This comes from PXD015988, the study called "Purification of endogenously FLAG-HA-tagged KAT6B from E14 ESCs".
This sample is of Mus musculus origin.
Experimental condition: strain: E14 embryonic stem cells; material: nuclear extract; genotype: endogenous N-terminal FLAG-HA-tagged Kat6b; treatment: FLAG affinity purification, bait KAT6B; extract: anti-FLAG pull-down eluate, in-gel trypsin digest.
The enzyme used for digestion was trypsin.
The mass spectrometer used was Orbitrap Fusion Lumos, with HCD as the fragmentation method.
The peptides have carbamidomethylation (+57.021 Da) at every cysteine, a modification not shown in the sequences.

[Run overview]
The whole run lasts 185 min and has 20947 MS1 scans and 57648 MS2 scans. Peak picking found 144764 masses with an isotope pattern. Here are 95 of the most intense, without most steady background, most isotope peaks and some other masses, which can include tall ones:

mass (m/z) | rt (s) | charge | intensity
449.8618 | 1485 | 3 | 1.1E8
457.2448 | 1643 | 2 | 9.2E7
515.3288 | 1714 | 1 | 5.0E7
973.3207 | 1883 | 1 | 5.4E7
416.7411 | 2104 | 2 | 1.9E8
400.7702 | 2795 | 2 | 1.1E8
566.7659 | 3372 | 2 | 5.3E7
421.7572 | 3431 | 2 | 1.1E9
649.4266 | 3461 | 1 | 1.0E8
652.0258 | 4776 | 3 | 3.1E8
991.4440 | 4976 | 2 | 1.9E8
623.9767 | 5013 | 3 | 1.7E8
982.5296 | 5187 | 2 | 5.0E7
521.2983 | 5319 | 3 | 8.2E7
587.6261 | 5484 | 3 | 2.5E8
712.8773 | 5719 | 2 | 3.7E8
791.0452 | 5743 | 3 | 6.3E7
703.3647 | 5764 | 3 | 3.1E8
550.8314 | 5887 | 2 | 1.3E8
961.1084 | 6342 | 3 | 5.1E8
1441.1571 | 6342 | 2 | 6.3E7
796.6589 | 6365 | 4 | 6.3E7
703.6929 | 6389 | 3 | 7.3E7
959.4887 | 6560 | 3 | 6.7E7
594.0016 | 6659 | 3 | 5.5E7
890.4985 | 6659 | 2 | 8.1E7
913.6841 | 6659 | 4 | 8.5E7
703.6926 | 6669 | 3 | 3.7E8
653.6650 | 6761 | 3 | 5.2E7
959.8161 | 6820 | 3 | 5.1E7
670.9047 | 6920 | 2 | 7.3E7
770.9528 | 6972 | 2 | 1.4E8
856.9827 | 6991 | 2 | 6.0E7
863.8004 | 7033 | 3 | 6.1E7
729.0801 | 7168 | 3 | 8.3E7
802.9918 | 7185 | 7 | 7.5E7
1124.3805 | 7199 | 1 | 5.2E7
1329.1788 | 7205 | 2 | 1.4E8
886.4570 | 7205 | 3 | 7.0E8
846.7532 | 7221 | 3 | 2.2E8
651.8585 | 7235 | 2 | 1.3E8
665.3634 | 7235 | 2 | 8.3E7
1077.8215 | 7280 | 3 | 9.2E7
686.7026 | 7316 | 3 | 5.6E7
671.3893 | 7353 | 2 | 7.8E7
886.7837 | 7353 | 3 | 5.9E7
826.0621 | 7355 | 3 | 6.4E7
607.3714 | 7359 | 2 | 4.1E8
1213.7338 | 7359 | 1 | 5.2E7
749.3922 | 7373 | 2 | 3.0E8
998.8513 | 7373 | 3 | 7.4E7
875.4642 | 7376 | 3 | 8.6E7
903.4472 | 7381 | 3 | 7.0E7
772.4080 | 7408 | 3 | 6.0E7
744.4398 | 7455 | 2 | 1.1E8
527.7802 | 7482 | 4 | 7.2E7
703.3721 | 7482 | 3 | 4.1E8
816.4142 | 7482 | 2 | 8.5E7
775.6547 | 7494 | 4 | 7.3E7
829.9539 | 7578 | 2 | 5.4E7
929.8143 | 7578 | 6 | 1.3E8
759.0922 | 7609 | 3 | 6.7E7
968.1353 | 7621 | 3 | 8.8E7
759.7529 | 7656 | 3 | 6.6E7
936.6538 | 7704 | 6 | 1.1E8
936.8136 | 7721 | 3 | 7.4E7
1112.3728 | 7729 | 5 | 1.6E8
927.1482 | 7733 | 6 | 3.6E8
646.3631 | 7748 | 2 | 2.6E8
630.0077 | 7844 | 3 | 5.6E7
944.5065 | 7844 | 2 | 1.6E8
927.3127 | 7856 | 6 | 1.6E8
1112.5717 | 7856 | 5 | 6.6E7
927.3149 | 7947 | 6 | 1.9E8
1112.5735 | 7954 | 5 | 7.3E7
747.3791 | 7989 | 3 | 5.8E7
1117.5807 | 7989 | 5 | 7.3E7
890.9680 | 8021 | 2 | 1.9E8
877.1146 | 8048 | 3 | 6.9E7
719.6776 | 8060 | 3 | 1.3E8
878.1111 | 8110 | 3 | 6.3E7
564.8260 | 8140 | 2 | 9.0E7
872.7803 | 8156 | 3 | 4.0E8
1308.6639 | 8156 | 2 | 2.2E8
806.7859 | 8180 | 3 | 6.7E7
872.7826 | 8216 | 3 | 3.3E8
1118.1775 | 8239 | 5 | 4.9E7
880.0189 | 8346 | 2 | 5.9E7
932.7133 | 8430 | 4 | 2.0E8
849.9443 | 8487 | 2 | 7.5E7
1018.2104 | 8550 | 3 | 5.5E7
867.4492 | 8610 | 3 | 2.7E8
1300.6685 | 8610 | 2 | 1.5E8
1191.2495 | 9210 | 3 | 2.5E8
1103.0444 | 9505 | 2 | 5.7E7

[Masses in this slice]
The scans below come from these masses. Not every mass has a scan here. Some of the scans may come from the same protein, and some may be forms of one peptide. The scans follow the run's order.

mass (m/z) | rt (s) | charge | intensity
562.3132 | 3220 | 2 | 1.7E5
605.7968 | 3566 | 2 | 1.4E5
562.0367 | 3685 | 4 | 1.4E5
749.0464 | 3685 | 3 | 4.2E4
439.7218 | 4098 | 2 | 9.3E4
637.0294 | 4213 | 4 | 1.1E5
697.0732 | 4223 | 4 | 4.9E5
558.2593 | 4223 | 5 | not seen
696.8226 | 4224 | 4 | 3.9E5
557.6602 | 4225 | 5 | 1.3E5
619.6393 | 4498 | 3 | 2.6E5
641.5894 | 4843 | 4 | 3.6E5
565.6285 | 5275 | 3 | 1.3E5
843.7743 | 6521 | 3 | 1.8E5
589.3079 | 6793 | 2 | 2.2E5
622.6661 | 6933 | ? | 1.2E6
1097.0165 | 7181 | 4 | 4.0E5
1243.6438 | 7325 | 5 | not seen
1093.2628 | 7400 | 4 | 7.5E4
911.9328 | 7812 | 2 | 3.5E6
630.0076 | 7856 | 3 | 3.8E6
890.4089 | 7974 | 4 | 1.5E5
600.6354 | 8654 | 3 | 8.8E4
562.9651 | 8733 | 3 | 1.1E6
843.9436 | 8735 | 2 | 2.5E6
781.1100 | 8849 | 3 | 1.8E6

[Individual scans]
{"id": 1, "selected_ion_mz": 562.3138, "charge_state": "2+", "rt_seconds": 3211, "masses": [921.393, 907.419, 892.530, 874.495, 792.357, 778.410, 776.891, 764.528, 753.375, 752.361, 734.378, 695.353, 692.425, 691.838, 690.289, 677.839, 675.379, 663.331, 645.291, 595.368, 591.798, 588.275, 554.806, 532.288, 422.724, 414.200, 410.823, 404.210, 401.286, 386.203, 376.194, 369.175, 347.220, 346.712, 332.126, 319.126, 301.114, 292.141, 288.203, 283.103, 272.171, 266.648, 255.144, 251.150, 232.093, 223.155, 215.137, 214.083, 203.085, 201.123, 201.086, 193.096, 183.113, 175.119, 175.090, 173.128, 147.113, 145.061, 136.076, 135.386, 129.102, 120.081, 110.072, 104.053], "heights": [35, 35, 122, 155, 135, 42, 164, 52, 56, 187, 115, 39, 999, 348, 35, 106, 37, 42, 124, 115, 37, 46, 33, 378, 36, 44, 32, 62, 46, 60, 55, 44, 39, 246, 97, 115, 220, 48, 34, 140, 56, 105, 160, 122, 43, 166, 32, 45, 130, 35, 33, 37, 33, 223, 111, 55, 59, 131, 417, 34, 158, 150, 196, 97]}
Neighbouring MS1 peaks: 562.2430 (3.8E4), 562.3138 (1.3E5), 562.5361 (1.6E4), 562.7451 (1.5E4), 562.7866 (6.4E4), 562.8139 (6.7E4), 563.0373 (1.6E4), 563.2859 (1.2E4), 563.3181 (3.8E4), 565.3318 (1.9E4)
Rank 1: SGSSLPGHLLR
Conf.: near certain
Protein: Nuclear pore complex protein Nup107 (Nup107, Q8BH74)
Assigned peaks: 692.425 y6, 346.712 y6²⁺, 175.119 y1, 301.114 b4-H2O, 110.072 Imm-H, 145.061 b2, 892.530 y8, 595.368 y5, 319.126 b4, 292.141 internal-PGH, 401.286 y3, 214.083 b3-H2O, 414.200 b5-H2O, 232.093 b3, 288.203 y2

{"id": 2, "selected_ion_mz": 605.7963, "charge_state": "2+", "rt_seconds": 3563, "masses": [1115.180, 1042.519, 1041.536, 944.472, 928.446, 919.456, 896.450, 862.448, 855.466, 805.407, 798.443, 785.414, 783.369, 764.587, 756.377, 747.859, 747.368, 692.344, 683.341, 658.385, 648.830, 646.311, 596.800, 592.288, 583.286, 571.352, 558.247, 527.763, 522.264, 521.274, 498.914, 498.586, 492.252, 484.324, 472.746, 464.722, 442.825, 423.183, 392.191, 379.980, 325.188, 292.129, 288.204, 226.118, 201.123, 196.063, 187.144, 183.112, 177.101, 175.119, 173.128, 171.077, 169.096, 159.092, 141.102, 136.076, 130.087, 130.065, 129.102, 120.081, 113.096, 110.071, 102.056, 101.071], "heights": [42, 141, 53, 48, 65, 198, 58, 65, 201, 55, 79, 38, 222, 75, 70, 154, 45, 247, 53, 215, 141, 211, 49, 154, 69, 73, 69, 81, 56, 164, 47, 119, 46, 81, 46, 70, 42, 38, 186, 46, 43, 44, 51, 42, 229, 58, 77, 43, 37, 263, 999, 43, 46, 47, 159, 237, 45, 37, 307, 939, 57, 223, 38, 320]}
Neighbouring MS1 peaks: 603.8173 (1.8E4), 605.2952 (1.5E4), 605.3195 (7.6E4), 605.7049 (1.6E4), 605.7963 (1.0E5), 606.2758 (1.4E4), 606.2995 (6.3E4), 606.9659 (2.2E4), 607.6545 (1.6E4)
Rank 1: SGFGGM[+15.9949]SSPVIR
Conf.: near certain
Protein: Nuclear pore complex protein Nup107 (Nup107, Q8BH74)
Assigned peaks: 120.081 Imm-F, 175.119 y1, 658.385 y6, 855.466 y9-CH4SO, 919.456 y9, 484.324 y4, 798.443 y8-CH4SO, 571.352 y5, 862.448 y8, 288.204 y2, 596.800 precursor-H2O²⁺, 292.129 b3

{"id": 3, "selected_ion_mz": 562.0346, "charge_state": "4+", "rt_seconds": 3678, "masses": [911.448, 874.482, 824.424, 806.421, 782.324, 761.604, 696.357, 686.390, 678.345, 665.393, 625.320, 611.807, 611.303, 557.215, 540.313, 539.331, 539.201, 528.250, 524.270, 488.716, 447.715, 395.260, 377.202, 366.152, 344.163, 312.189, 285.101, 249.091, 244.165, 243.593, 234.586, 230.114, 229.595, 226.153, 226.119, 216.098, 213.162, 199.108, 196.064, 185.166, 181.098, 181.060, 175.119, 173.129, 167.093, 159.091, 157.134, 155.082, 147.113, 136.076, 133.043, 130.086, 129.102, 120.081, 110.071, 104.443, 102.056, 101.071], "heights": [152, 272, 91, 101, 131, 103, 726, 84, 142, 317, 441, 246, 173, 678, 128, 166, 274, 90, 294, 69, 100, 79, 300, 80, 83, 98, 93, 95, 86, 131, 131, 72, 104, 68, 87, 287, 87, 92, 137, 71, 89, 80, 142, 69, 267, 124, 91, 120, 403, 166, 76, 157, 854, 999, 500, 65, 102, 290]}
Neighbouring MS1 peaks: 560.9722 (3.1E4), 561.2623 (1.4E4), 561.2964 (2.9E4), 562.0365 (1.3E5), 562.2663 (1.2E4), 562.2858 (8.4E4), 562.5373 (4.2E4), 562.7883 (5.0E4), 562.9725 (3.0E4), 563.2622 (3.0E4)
Rank 1: HM[+15.9949]NSAPQKPTLLSQATFTEK
Conf.: near certain
Protein: Nuclear pore complex protein Nup107 (Nup107, Q8BH74)
Assigned peaks: 120.081 Imm-F, 129.102 y1-H2O, 696.357 y6, 557.215 b5, 110.071 Imm-H, 625.320 y5, 147.113 y1, 377.202 y3, 524.270 y4, 101.071 Imm-Q, 216.098 internal-SQ, 539.201 b5-H2O, 611.807 b11²⁺ M+1, 611.303 b11²⁺, 130.086 y1-NH3, 911.448 y8, 678.345 y6-H2O, 234.586 b4-H2O²⁺, 782.324 b7, 243.593 b4²⁺, 102.056 Imm-E, 447.715 y8-NH3²⁺, 285.101 b2, 199.108 internal-PT, 824.424 y7, 181.098 internal-PT-H2O, 226.119 internal-PQ, 226.153 internal-KP

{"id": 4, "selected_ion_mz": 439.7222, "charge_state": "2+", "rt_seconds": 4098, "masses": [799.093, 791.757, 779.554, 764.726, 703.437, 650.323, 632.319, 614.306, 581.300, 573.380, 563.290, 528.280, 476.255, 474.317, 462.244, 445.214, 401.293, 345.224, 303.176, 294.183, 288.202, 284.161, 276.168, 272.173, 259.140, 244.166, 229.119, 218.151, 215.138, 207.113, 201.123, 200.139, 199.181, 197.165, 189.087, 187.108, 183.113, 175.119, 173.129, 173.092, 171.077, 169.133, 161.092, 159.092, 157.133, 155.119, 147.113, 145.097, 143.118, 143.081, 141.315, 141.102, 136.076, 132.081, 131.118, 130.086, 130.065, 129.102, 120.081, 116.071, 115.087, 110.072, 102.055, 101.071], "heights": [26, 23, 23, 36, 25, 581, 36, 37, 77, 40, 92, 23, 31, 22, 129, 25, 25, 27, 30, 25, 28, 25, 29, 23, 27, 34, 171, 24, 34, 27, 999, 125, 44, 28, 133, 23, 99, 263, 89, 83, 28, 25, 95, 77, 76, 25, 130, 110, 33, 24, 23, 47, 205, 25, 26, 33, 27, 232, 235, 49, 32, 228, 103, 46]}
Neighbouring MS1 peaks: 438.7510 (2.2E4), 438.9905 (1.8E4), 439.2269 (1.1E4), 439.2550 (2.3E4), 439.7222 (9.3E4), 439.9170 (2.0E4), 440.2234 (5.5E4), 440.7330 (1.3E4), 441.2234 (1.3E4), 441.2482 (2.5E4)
Rank 1: DLSTWTR
Conf.: near certain
Protein: Beta-2-syntrophin (Sntb2, Q61235)
Assigned peaks: 201.123 a2, 650.323 y5, 175.119 y1, 229.119 b2, 189.087 internal-ST, 462.244 y3, 161.092 internal-ST-CO, 563.290 y4, 159.092 Imm-W, 632.319 y5-H2O, 276.168 y2, 171.077 internal-ST-H2O, 259.140 y2-NH3, 445.214 y3-NH3

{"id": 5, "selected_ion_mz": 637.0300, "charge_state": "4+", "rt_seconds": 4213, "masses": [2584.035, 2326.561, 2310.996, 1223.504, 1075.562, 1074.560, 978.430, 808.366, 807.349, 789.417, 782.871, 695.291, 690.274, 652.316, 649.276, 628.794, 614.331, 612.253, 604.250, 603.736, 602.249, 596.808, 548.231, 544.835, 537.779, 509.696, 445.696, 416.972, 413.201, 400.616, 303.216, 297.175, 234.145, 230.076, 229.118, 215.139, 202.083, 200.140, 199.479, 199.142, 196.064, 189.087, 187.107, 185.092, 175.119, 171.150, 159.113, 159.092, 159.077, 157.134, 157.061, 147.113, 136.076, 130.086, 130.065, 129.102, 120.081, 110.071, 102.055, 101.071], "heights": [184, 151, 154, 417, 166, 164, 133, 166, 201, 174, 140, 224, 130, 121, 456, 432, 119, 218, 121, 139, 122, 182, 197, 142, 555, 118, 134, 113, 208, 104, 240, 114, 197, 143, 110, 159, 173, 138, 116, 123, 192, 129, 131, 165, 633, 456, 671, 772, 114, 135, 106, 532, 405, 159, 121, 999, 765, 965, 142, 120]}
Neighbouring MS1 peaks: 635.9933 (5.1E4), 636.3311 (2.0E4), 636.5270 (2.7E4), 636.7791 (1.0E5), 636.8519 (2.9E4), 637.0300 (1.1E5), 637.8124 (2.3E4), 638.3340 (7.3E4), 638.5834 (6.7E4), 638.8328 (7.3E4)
Rank 1: DNGEFSHHDLAPSLDTGTTEEDR as its M+2 isotope
Conf.: very likely
Protein: Nuclear pore complex protein Nup107 (Nup107, Q8BH74)
Assigned peaks: 110.071 Imm-H, 120.081 Imm-F, 175.119 y1, 649.276 y5, 1223.504 b11, 695.291 b13-H2O²⁺, 612.253 b11²⁺, 413.201 internal-PSLD, 807.349 y7, 548.231 y4, 202.083 a2, 230.076 b2, 102.055 Imm-E, 603.736 b11-NH3²⁺, 445.696 y8-H2O²⁺

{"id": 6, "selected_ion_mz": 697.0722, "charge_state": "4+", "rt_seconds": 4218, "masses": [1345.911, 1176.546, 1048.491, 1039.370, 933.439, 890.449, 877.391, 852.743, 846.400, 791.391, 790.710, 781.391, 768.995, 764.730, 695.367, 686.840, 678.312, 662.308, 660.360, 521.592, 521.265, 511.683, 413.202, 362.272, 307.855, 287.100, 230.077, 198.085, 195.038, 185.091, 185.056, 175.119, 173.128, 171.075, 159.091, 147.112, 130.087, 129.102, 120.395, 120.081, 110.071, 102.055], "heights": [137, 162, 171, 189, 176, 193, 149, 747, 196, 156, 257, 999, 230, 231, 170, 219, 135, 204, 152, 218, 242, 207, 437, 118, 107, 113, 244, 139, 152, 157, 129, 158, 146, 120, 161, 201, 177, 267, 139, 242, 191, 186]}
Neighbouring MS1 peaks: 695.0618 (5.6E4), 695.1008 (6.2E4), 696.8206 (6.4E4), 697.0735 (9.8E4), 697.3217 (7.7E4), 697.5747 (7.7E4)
Rank 1: DNGEFSHHDLAPSLDTGTTEEDRLK as its M+1 isotope
Conf.: very likely
Protein: Nuclear pore complex protein Nup107 (Nup107, Q8BH74)
Assigned peaks: 781.391 y14²⁺, 413.202 internal-PSLD, 129.102 y1-H2O, 230.077 b2, 521.265 y14³⁺, 120.081 Imm-F, 511.683 b9-NH3²⁺, 147.112 y1, 890.449 y7, 110.071 Imm-H, 1039.370 b9, 102.055 Imm-E, 130.087 y1-NH3, 1176.546 y21-NH3²⁺, 660.360 y5, 287.100 b3

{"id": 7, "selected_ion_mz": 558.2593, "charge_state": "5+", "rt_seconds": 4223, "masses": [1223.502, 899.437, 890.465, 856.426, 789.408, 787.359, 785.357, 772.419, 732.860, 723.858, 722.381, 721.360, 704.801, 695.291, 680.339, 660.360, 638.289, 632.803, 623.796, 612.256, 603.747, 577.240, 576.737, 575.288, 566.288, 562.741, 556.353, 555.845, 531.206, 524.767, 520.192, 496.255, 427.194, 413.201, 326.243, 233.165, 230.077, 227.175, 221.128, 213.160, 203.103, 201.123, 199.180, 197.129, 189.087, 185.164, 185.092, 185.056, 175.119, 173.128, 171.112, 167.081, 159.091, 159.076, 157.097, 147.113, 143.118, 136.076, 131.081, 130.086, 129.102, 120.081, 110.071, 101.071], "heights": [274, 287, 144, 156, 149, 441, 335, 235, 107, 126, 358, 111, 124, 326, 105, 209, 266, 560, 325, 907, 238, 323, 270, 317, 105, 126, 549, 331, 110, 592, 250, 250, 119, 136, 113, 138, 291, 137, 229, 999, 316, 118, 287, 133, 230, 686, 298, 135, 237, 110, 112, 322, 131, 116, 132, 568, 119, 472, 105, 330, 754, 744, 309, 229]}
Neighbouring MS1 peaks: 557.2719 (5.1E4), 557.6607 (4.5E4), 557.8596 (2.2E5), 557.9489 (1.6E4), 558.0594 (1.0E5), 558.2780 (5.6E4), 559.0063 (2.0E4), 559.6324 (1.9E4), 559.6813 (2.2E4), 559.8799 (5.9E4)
Rank 1: DNGEFSHHDLAPSLDTGTTEEDRLK as its M+3 isotope
Conf.: near certain
Protein: Nuclear pore complex protein Nup107 (Nup107, Q8BH74)
Assigned peaks: 612.256 b11²⁺, 129.102 y1-H2O, 120.081 Imm-F, 524.767 y9²⁺, 147.113 y1, 632.803 y11²⁺, 130.086 y1-NH3, 695.291 b13-H2O²⁺, 623.796 y11-H2O²⁺, 577.240 b10²⁺ M+1, 167.081 internal-PS-H2O, 575.288 y10²⁺, 203.103 internal-TT, 110.071 Imm-H, 185.092 internal-PS, 230.077 b2, 1223.502 b11, 576.737 b10²⁺, 496.255 y8²⁺, 520.192 b9²⁺, 603.747 b11-NH3²⁺, 660.360 y5, 789.408 y6, 413.201 internal-PSLD, 157.097 internal-PS-CO, 723.858 y13-H2O²⁺, 201.123 internal-SL, 159.076 internal-TG, 173.128 internal-SL-CO, 732.860 y13²⁺, 566.288 y10-H2O²⁺, 680.339 y12-H2O²⁺, 131.081 internal-TG-CO

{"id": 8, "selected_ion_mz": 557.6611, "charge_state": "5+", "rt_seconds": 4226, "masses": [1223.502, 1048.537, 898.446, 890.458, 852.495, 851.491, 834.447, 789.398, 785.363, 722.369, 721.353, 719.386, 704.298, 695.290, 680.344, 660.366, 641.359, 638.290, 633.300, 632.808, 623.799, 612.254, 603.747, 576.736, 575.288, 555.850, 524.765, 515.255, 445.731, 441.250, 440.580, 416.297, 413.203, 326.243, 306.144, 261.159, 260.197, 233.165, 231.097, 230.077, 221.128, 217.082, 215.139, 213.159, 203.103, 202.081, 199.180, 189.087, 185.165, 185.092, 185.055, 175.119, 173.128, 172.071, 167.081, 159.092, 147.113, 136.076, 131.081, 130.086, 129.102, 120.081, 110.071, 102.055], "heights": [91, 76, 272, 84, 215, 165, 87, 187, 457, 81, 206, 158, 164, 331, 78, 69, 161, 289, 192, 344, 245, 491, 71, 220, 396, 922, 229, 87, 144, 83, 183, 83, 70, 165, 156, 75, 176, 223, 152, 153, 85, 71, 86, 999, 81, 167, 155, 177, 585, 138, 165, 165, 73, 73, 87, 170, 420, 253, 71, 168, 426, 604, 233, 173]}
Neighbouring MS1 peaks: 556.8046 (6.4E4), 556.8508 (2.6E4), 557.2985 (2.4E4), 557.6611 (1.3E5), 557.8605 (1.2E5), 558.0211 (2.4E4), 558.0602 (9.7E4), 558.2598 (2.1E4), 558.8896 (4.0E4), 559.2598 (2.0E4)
Rank 1: DNGEFSHHDLAPSLDTGTTEEDRLK
Conf.: near certain
Protein: Nuclear pore complex protein Nup107 (Nup107, Q8BH74)
Assigned peaks: 120.081 Imm-F, 612.254 b11²⁺, 129.102 y1-H2O, 147.113 y1, 575.288 y10²⁺, 632.808 y11²⁺, 695.290 b13-H2O²⁺, 623.799 y11-H2O²⁺, 110.071 Imm-H, 524.765 y9²⁺, 576.736 b10²⁺, 789.398 y6, 260.197 y2, 102.055 Imm-E, 130.086 y1-NH3, 202.081 a2, 704.298 b13²⁺, 230.077 b2, 445.731 y7²⁺, 1223.502 b11, 890.458 y7, 416.297 y3, 680.344 y12-H2O²⁺, 1048.537 y9, 603.747 b11-NH3²⁺, 413.203 internal-PSLD, 660.366 y5

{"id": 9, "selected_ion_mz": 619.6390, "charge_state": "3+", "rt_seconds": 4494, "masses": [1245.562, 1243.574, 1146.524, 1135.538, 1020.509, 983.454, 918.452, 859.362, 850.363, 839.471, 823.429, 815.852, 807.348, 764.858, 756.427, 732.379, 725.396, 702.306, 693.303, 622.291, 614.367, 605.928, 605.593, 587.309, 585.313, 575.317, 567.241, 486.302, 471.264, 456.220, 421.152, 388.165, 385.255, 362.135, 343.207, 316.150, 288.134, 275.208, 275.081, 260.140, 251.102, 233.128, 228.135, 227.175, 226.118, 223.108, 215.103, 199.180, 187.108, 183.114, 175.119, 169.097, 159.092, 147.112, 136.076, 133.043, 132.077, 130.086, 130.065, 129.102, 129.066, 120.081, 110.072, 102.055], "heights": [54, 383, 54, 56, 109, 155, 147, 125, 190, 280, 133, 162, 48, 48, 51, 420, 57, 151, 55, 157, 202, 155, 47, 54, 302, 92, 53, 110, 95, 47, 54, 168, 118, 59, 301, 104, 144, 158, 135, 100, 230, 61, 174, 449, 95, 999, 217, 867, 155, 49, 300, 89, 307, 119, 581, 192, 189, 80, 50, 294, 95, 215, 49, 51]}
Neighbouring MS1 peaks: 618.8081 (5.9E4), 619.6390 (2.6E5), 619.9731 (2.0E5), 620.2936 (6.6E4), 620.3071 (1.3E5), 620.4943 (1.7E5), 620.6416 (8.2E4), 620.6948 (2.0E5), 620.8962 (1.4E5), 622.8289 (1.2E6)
Rank 1: ILLNCPYCTFNADKK
Conf.: near certain
Protein: Activity-dependent neuroprotector homeobox protein (Adnp, Q9Z103)
Assigned peaks: 199.180 a2, 136.076 Imm-Y, 227.175 b2, 1243.574 y10, 129.102 y1-H2O, 120.081 Imm-F, 133.043 Imm-C(cam), 388.165 internal-LNC, 275.208 y2, 622.291 y10²⁺, 187.108 y3-NH3²⁺, 983.454 y8, 702.306 y11²⁺, 823.429 y7, 147.112 y1, 575.317 y5, 130.086 y1-NH3, 693.303 y11-H2O²⁺, 1146.524 y9, 421.152 internal-CPY

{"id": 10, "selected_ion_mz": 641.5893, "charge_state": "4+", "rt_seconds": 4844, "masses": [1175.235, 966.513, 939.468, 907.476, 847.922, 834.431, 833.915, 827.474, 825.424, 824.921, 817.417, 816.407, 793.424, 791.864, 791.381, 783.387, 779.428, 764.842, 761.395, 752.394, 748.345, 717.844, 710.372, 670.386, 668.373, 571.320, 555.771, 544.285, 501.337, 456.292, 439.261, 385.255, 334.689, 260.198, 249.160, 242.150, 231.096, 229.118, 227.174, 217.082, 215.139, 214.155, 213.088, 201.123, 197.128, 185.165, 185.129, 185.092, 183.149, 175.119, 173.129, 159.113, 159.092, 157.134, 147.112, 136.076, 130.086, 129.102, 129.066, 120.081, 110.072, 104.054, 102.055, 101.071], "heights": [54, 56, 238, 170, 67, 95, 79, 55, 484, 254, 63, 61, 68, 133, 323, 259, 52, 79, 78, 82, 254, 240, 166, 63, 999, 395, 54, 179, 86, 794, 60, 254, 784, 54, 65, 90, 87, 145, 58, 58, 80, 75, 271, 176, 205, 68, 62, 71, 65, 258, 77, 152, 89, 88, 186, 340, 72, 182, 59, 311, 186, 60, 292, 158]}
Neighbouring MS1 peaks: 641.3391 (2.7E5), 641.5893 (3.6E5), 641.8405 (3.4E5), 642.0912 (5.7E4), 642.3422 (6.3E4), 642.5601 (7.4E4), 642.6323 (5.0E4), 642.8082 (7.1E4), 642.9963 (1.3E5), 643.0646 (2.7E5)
Rank 1: QLLSHM[+15.9949]GSTRPLVTELDPDAPIR as its M+1 isotope
Conf.: very likely
Protein: Nuclear pore complex protein Nup107 (Nup107, Q8BH74)
Assigned peaks: 668.373 y6, 456.292 y4, 334.689 y6²⁺, 825.424 b15-NH3²⁺, 571.320 y5, 102.055 Imm-E, 213.088 internal-DP, 783.387 b7, 175.119 y1, 385.255 y3, 824.921 b15-H2O²⁺, 939.468 b17-NH3²⁺, 110.072 Imm-H, 201.123 internal-LS, 710.372 b13-NH3²⁺, 101.071 a1, 229.118 internal-LD, 242.150 b2, 231.096 internal-TE, 173.129 internal-LS-CO, 214.155 a2, 185.092 internal-DP-CO, 104.054 Imm-M, 227.174 internal-LL, 555.771 b10-NH3²⁺

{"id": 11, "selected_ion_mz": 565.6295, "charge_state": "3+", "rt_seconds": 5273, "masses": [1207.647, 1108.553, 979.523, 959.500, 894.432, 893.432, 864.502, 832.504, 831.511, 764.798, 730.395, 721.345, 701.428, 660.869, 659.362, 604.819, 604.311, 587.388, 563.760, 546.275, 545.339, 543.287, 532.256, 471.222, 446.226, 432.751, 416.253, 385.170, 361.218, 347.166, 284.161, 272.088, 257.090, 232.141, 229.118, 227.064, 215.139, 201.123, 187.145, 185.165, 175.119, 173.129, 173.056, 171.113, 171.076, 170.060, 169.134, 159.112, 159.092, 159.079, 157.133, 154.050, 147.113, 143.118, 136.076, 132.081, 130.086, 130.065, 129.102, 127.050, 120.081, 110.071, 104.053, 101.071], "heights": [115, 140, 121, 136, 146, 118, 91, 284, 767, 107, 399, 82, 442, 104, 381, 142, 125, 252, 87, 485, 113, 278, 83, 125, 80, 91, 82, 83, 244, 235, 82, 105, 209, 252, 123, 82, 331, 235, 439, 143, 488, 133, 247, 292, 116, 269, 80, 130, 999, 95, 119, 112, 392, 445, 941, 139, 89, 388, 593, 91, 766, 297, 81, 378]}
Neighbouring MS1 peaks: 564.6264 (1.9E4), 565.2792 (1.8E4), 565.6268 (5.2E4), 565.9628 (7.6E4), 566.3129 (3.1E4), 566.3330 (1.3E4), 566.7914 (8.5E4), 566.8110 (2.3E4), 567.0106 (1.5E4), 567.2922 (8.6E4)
Rank 1: WSTLVEDYGVELRK
Conf.: near certain
Protein: 26S proteasome non-ATPase regulatory subunit 12 (Psmd12, Q9D8W5)
Assigned peaks: 159.092 Imm-W, 136.076 Imm-Y, 129.102 y1-H2O, 546.275 y9-NH3²⁺, 701.428 y6, 147.113 y1, 347.166 a3, 1108.553 y9, 604.311 y10²⁺, 979.523 y8, 1207.647 y10, 545.339 y4, 660.869 y11²⁺, 432.751 y7²⁺, 864.502 y7, 130.086 y1-NH3

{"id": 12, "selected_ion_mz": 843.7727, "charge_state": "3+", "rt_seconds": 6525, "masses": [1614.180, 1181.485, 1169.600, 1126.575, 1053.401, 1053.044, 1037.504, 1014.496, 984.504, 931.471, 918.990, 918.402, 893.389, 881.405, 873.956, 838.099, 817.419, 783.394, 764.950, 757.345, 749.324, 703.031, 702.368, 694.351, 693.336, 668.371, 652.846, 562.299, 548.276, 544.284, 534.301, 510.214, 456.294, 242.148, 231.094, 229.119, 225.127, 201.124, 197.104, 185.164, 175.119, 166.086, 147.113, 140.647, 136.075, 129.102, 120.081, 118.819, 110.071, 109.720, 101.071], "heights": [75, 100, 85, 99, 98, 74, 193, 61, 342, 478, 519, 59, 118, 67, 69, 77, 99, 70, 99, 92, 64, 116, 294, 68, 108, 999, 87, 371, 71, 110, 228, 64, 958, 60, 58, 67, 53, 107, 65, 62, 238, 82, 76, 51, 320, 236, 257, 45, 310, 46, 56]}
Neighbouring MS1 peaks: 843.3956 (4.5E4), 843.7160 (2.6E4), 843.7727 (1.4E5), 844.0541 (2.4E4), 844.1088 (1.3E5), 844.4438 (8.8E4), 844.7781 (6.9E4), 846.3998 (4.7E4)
Rank 1: [-17.0265]-QLLSHMGSTRPLVTELDPDAPIR
Conf.: near certain
Protein: Nuclear pore complex protein Nup107 (Nup107, Q8BH74)
Assigned peaks: 668.371 y6, 456.294 y4, 918.990 y17²⁺, 931.471 b17²⁺, 562.299 b5, 984.504 y18²⁺, 110.071 Imm-H, 702.368 b13²⁺, 175.119 y1, 534.301 a5, 1037.504 b19²⁺, 544.284 b5-H2O, 693.336 b6, 201.124 internal-LS, 817.419 b15²⁺, 1126.575 y10, 652.846 b12²⁺, 1169.600 b22-NH3²⁺, 838.099 precursor-NH3³⁺, 1053.044 y19²⁺, 783.394 y7, 873.956 b16²⁺, 229.119 internal-LD, 101.071 Imm-Q, 225.127 b2

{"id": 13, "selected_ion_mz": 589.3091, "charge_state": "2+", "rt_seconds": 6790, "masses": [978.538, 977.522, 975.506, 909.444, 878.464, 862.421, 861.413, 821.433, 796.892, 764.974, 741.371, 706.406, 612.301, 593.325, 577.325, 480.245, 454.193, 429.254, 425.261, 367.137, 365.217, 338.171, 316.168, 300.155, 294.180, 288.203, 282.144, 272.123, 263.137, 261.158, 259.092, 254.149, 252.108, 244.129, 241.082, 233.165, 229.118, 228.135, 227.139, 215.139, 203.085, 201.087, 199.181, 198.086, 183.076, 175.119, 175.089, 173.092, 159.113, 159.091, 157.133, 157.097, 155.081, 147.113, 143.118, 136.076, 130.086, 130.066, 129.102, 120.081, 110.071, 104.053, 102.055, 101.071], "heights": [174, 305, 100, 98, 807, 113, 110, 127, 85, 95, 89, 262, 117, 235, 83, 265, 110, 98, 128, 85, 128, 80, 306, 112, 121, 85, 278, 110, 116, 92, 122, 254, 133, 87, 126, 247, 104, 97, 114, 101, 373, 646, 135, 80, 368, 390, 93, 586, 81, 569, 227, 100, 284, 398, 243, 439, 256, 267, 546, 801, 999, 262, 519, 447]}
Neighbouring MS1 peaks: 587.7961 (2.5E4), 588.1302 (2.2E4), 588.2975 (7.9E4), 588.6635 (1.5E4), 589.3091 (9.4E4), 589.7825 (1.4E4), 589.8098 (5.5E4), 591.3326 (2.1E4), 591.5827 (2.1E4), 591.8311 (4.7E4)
Rank 1: EAVGDLLDAFK
Conf.: near certain
Protein: Eukaryotic translation initiation factor 4 gamma 1 (Eif4g1, Q6NZJ6)
Assigned peaks: 878.464 y8, 120.081 Imm-F, 201.087 b2, 173.092 a2, 129.102 y1-H2O, 102.055 a1, 147.113 y1, 183.076 b2-H2O, 977.522 y9, 282.144 b3-H2O, 480.245 y4, 706.406 y6, 130.086 y1-NH3, 593.325 y5, 365.217 y3, 821.433 y7, 294.180 y2, 300.155 b3, 272.123 internal-VGD, 454.193 b5-H2O, 229.118 internal-DL, 157.097 internal-VG, 228.135 internal-AVG

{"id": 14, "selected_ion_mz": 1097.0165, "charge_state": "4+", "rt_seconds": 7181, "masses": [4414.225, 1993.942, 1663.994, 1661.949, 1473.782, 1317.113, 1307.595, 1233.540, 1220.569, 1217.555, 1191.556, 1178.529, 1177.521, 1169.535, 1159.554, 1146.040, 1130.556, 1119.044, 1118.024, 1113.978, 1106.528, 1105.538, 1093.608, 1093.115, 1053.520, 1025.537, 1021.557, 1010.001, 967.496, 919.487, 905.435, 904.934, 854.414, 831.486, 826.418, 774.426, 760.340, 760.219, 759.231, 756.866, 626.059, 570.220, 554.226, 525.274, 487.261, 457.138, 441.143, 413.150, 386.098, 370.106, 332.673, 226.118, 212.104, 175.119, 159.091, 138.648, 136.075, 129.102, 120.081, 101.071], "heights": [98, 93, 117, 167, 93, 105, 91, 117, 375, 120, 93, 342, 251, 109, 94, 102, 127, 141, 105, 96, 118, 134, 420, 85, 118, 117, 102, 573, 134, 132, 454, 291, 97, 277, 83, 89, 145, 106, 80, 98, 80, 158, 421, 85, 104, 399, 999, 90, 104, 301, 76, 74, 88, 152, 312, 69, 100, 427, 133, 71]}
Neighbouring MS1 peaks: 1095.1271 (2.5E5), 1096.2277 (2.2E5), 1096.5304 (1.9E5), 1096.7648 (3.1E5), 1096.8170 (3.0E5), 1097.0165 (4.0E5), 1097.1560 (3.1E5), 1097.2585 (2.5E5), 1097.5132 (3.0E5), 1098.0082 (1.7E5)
Rank 1: IPQDSIAEIYNQWEEQGM[+15.9949]ESPLPAEDDNAIREHLCIR as its M+2 isotope
Conf.: very likely
Protein: Nuclear pore complex protein Nup107 (Nup107, Q8BH74)
Assigned peaks: 1010.001 y17²⁺, 905.435 y15²⁺ M+1, 159.091 Imm-W, 904.934 y15²⁺, 175.119 y1, 967.496 b9, 1130.556 b10, 1053.520 y18²⁺, 1118.024 y19²⁺, 136.075 Imm-Y, 854.414 b8, 1159.554 y20-CH4SO²⁺, 1191.556 y20²⁺, 101.071 Imm-Q

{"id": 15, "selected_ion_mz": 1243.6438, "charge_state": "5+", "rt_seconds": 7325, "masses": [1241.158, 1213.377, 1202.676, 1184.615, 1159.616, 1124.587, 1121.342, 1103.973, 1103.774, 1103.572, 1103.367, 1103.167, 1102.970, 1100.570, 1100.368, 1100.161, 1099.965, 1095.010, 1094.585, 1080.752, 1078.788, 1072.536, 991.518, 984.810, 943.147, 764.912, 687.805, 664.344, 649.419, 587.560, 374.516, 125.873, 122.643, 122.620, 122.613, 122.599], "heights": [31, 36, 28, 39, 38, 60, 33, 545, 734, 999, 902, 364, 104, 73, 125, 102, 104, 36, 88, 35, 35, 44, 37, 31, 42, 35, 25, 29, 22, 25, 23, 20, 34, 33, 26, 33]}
Rank 1: no peptide assigned

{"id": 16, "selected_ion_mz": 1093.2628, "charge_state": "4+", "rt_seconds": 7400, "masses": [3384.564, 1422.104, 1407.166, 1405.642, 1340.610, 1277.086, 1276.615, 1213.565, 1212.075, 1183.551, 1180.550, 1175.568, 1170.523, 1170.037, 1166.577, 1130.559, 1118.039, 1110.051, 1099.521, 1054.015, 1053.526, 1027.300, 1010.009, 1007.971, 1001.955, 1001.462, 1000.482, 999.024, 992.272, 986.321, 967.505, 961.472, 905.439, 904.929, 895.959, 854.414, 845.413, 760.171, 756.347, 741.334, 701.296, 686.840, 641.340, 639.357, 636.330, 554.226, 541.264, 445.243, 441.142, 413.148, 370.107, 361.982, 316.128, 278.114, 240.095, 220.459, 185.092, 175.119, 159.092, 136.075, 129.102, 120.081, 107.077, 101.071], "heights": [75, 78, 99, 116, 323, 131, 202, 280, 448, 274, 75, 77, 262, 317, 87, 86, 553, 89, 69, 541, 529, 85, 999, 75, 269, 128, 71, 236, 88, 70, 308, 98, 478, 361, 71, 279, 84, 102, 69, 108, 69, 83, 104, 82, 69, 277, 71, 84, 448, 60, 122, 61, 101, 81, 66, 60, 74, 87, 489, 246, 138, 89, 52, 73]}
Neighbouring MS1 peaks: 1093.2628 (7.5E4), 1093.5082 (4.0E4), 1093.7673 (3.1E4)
Rank 1: IPQDSIAEIYNQWEEQGMESPLPAEDDNAIREHLCIR as its M+3 isotope
Conf.: very likely
Protein: Nuclear pore complex protein Nup107 (Nup107, Q8BH74)
Assigned peaks: 1010.009 y17²⁺, 1118.039 y19²⁺, 1053.526 y18²⁺, 159.092 Imm-W, 1212.075 y21²⁺, 904.929 y15²⁺, 1340.610 y23²⁺, 967.505 b9, 854.414 b8, 1183.551 y20²⁺, 136.075 Imm-Y, 641.340 y10²⁺, 316.128 internal-WE, 961.472 y16²⁺, 175.119 y1, 1130.559 b10, 278.114 internal-YN, 3384.564 b30, 185.092 internal-SP, 101.071 Imm-Q, 541.264 b5, 636.330 b6-H2O

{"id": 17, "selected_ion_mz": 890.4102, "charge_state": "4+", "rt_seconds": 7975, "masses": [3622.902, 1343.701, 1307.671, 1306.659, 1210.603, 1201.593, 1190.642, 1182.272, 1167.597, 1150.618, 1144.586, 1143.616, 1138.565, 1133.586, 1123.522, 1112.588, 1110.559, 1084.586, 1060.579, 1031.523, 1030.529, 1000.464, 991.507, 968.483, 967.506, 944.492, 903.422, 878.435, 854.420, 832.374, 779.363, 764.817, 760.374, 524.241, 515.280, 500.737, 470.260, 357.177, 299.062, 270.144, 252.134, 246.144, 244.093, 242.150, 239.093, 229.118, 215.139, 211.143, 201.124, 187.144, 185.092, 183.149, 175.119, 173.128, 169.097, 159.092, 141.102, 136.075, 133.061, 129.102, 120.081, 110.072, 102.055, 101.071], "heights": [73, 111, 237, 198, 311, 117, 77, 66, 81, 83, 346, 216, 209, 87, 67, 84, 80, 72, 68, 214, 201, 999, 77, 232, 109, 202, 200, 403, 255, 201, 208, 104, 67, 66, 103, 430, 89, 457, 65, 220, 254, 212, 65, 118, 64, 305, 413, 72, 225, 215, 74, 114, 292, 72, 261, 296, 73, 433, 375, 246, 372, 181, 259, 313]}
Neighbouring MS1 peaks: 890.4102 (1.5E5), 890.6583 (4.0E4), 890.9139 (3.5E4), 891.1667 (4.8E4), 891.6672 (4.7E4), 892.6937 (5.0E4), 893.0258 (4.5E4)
Rank 1: IPQDSIAEIYNQWEEQGMESPLPAEDDNAIR
Conf.: very likely
Protein: Nuclear pore complex protein Nup107 (Nup107, Q8BH74)
Assigned peaks: 1000.464 y9, 136.075 Imm-Y, 500.737 y9²⁺, 101.071 Imm-Q, 1210.603 y11, 159.092 Imm-W, 175.119 y1, 102.055 Imm-E, 854.420 b8, 779.363 y14²⁺, 832.374 y7, 903.422 y8, 183.149 a2, 967.506 b9, 211.143 b2, 524.241 b5-NH3

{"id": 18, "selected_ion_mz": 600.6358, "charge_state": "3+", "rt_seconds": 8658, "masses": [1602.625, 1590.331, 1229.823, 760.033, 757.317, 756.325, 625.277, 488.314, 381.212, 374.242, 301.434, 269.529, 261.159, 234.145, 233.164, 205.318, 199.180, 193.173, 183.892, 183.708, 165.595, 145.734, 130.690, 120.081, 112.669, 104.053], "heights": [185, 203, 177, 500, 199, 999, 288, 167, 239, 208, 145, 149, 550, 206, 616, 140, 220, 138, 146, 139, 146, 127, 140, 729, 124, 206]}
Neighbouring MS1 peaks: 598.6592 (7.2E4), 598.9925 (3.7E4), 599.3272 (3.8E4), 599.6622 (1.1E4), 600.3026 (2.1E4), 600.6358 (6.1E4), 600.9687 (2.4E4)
Rank 1: FLILGDVDGLMDEFSK as its M+1 isotope
Conf.: very likely
Protein: Nuclear pore complex protein Nup107 (Nup107, Q8BH74)
Assigned peaks: 756.325 y6, 120.081 Imm-F, 233.164 a2, 261.159 b2, 625.277 y5, 381.212 y3, 374.242 b3, 104.053 Imm-M, 234.145 y2

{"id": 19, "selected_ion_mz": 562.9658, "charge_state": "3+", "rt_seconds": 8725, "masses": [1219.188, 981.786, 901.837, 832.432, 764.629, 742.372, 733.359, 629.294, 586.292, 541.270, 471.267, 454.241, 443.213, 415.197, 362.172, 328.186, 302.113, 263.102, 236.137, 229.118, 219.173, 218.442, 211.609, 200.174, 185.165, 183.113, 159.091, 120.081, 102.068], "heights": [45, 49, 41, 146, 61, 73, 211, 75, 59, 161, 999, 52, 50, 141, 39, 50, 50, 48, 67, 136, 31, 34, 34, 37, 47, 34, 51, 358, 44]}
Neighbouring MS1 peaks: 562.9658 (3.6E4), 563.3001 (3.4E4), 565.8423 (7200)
Rank 1: IDVIDWLVFDPAQR
Conf.: near certain
Protein: Nuclear pore complex protein Nup107 (Nup107, Q8BH74)
Assigned peaks: 471.267 y4, 120.081 Imm-F, 733.359 y6, 832.432 y7, 415.197 internal-IDW, 229.118 b2, 742.372 b6, 236.137 y4²⁺, 586.292 y5, 454.241 y4-NH3, 159.091 Imm-W, 443.213 internal-DVID, 328.186 b3, 302.113 internal-DW, 263.102 internal-FD, 362.172 internal-VFD

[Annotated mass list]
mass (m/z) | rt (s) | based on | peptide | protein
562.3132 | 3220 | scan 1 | SGSSLPGHLLR | Nup107
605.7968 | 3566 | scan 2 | SGFGGM[+15.9949]SSPVIR | Nup107
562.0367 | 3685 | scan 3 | HM[+15.9949]NSAPQKPTLLSQATFTEK | Nup107
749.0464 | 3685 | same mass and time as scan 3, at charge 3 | HM[+15.9949]NSAPQKPTLLSQATFTEK | Nup107
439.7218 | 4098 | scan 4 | DLSTWTR | Sntb2
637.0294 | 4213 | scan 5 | DNGEFSHHDLAPSLDTGTTEEDR as its M+2 isotope | Nup107
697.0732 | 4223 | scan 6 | DNGEFSHHDLAPSLDTGTTEEDRLK as its M+1 isotope | Nup107
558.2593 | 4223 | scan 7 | DNGEFSHHDLAPSLDTGTTEEDRLK as its M+3 isotope | Nup107
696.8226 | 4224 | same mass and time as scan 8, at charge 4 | DNGEFSHHDLAPSLDTGTTEEDRLK | Nup107
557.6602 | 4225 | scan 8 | DNGEFSHHDLAPSLDTGTTEEDRLK | Nup107
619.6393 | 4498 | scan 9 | ILLNCPYCTFNADKK | Adnp
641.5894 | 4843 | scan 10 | QLLSHM[+15.9949]GSTRPLVTELDPDAPIR as its M+1 isotope | Nup107
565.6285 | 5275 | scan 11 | WSTLVEDYGVELRK | Psmd12
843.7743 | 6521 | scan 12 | [-17.0265]-QLLSHMGSTRPLVTELDPDAPIR | Nup107
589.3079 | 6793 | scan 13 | EAVGDLLDAFK | Eif4g1
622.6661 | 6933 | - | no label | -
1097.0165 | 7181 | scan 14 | IPQDSIAEIYNQWEEQGM[+15.9949]ESPLPAEDDNAIREHLCIR as its M+2 isotope | Nup107
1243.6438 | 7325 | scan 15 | no label | -
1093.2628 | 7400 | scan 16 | IPQDSIAEIYNQWEEQGMESPLPAEDDNAIREHLCIR as its M+3 isotope | Nup107
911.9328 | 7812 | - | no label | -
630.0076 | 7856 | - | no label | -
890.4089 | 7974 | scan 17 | IPQDSIAEIYNQWEEQGMESPLPAEDDNAIR | Nup107
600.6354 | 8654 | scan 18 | FLILGDVDGLMDEFSK as its M+1 isotope | Nup107
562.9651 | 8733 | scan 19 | IDVIDWLVFDPAQR | Nup107
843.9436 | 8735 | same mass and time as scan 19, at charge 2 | IDVIDWLVFDPAQR | Nup107
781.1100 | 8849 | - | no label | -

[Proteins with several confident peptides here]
- Scans 1, 2, 3, 5, 6, 7, 8, 10, 12, 14, 16, 17, 18 and 19: 10 peptides of Nuclear pore complex protein Nup107 (Nup107, Q8BH74). These scans cover residues 4-15, 309-331, 519-534, 539-549, 648-686, 716-752 and 767-786 of its 926 residues.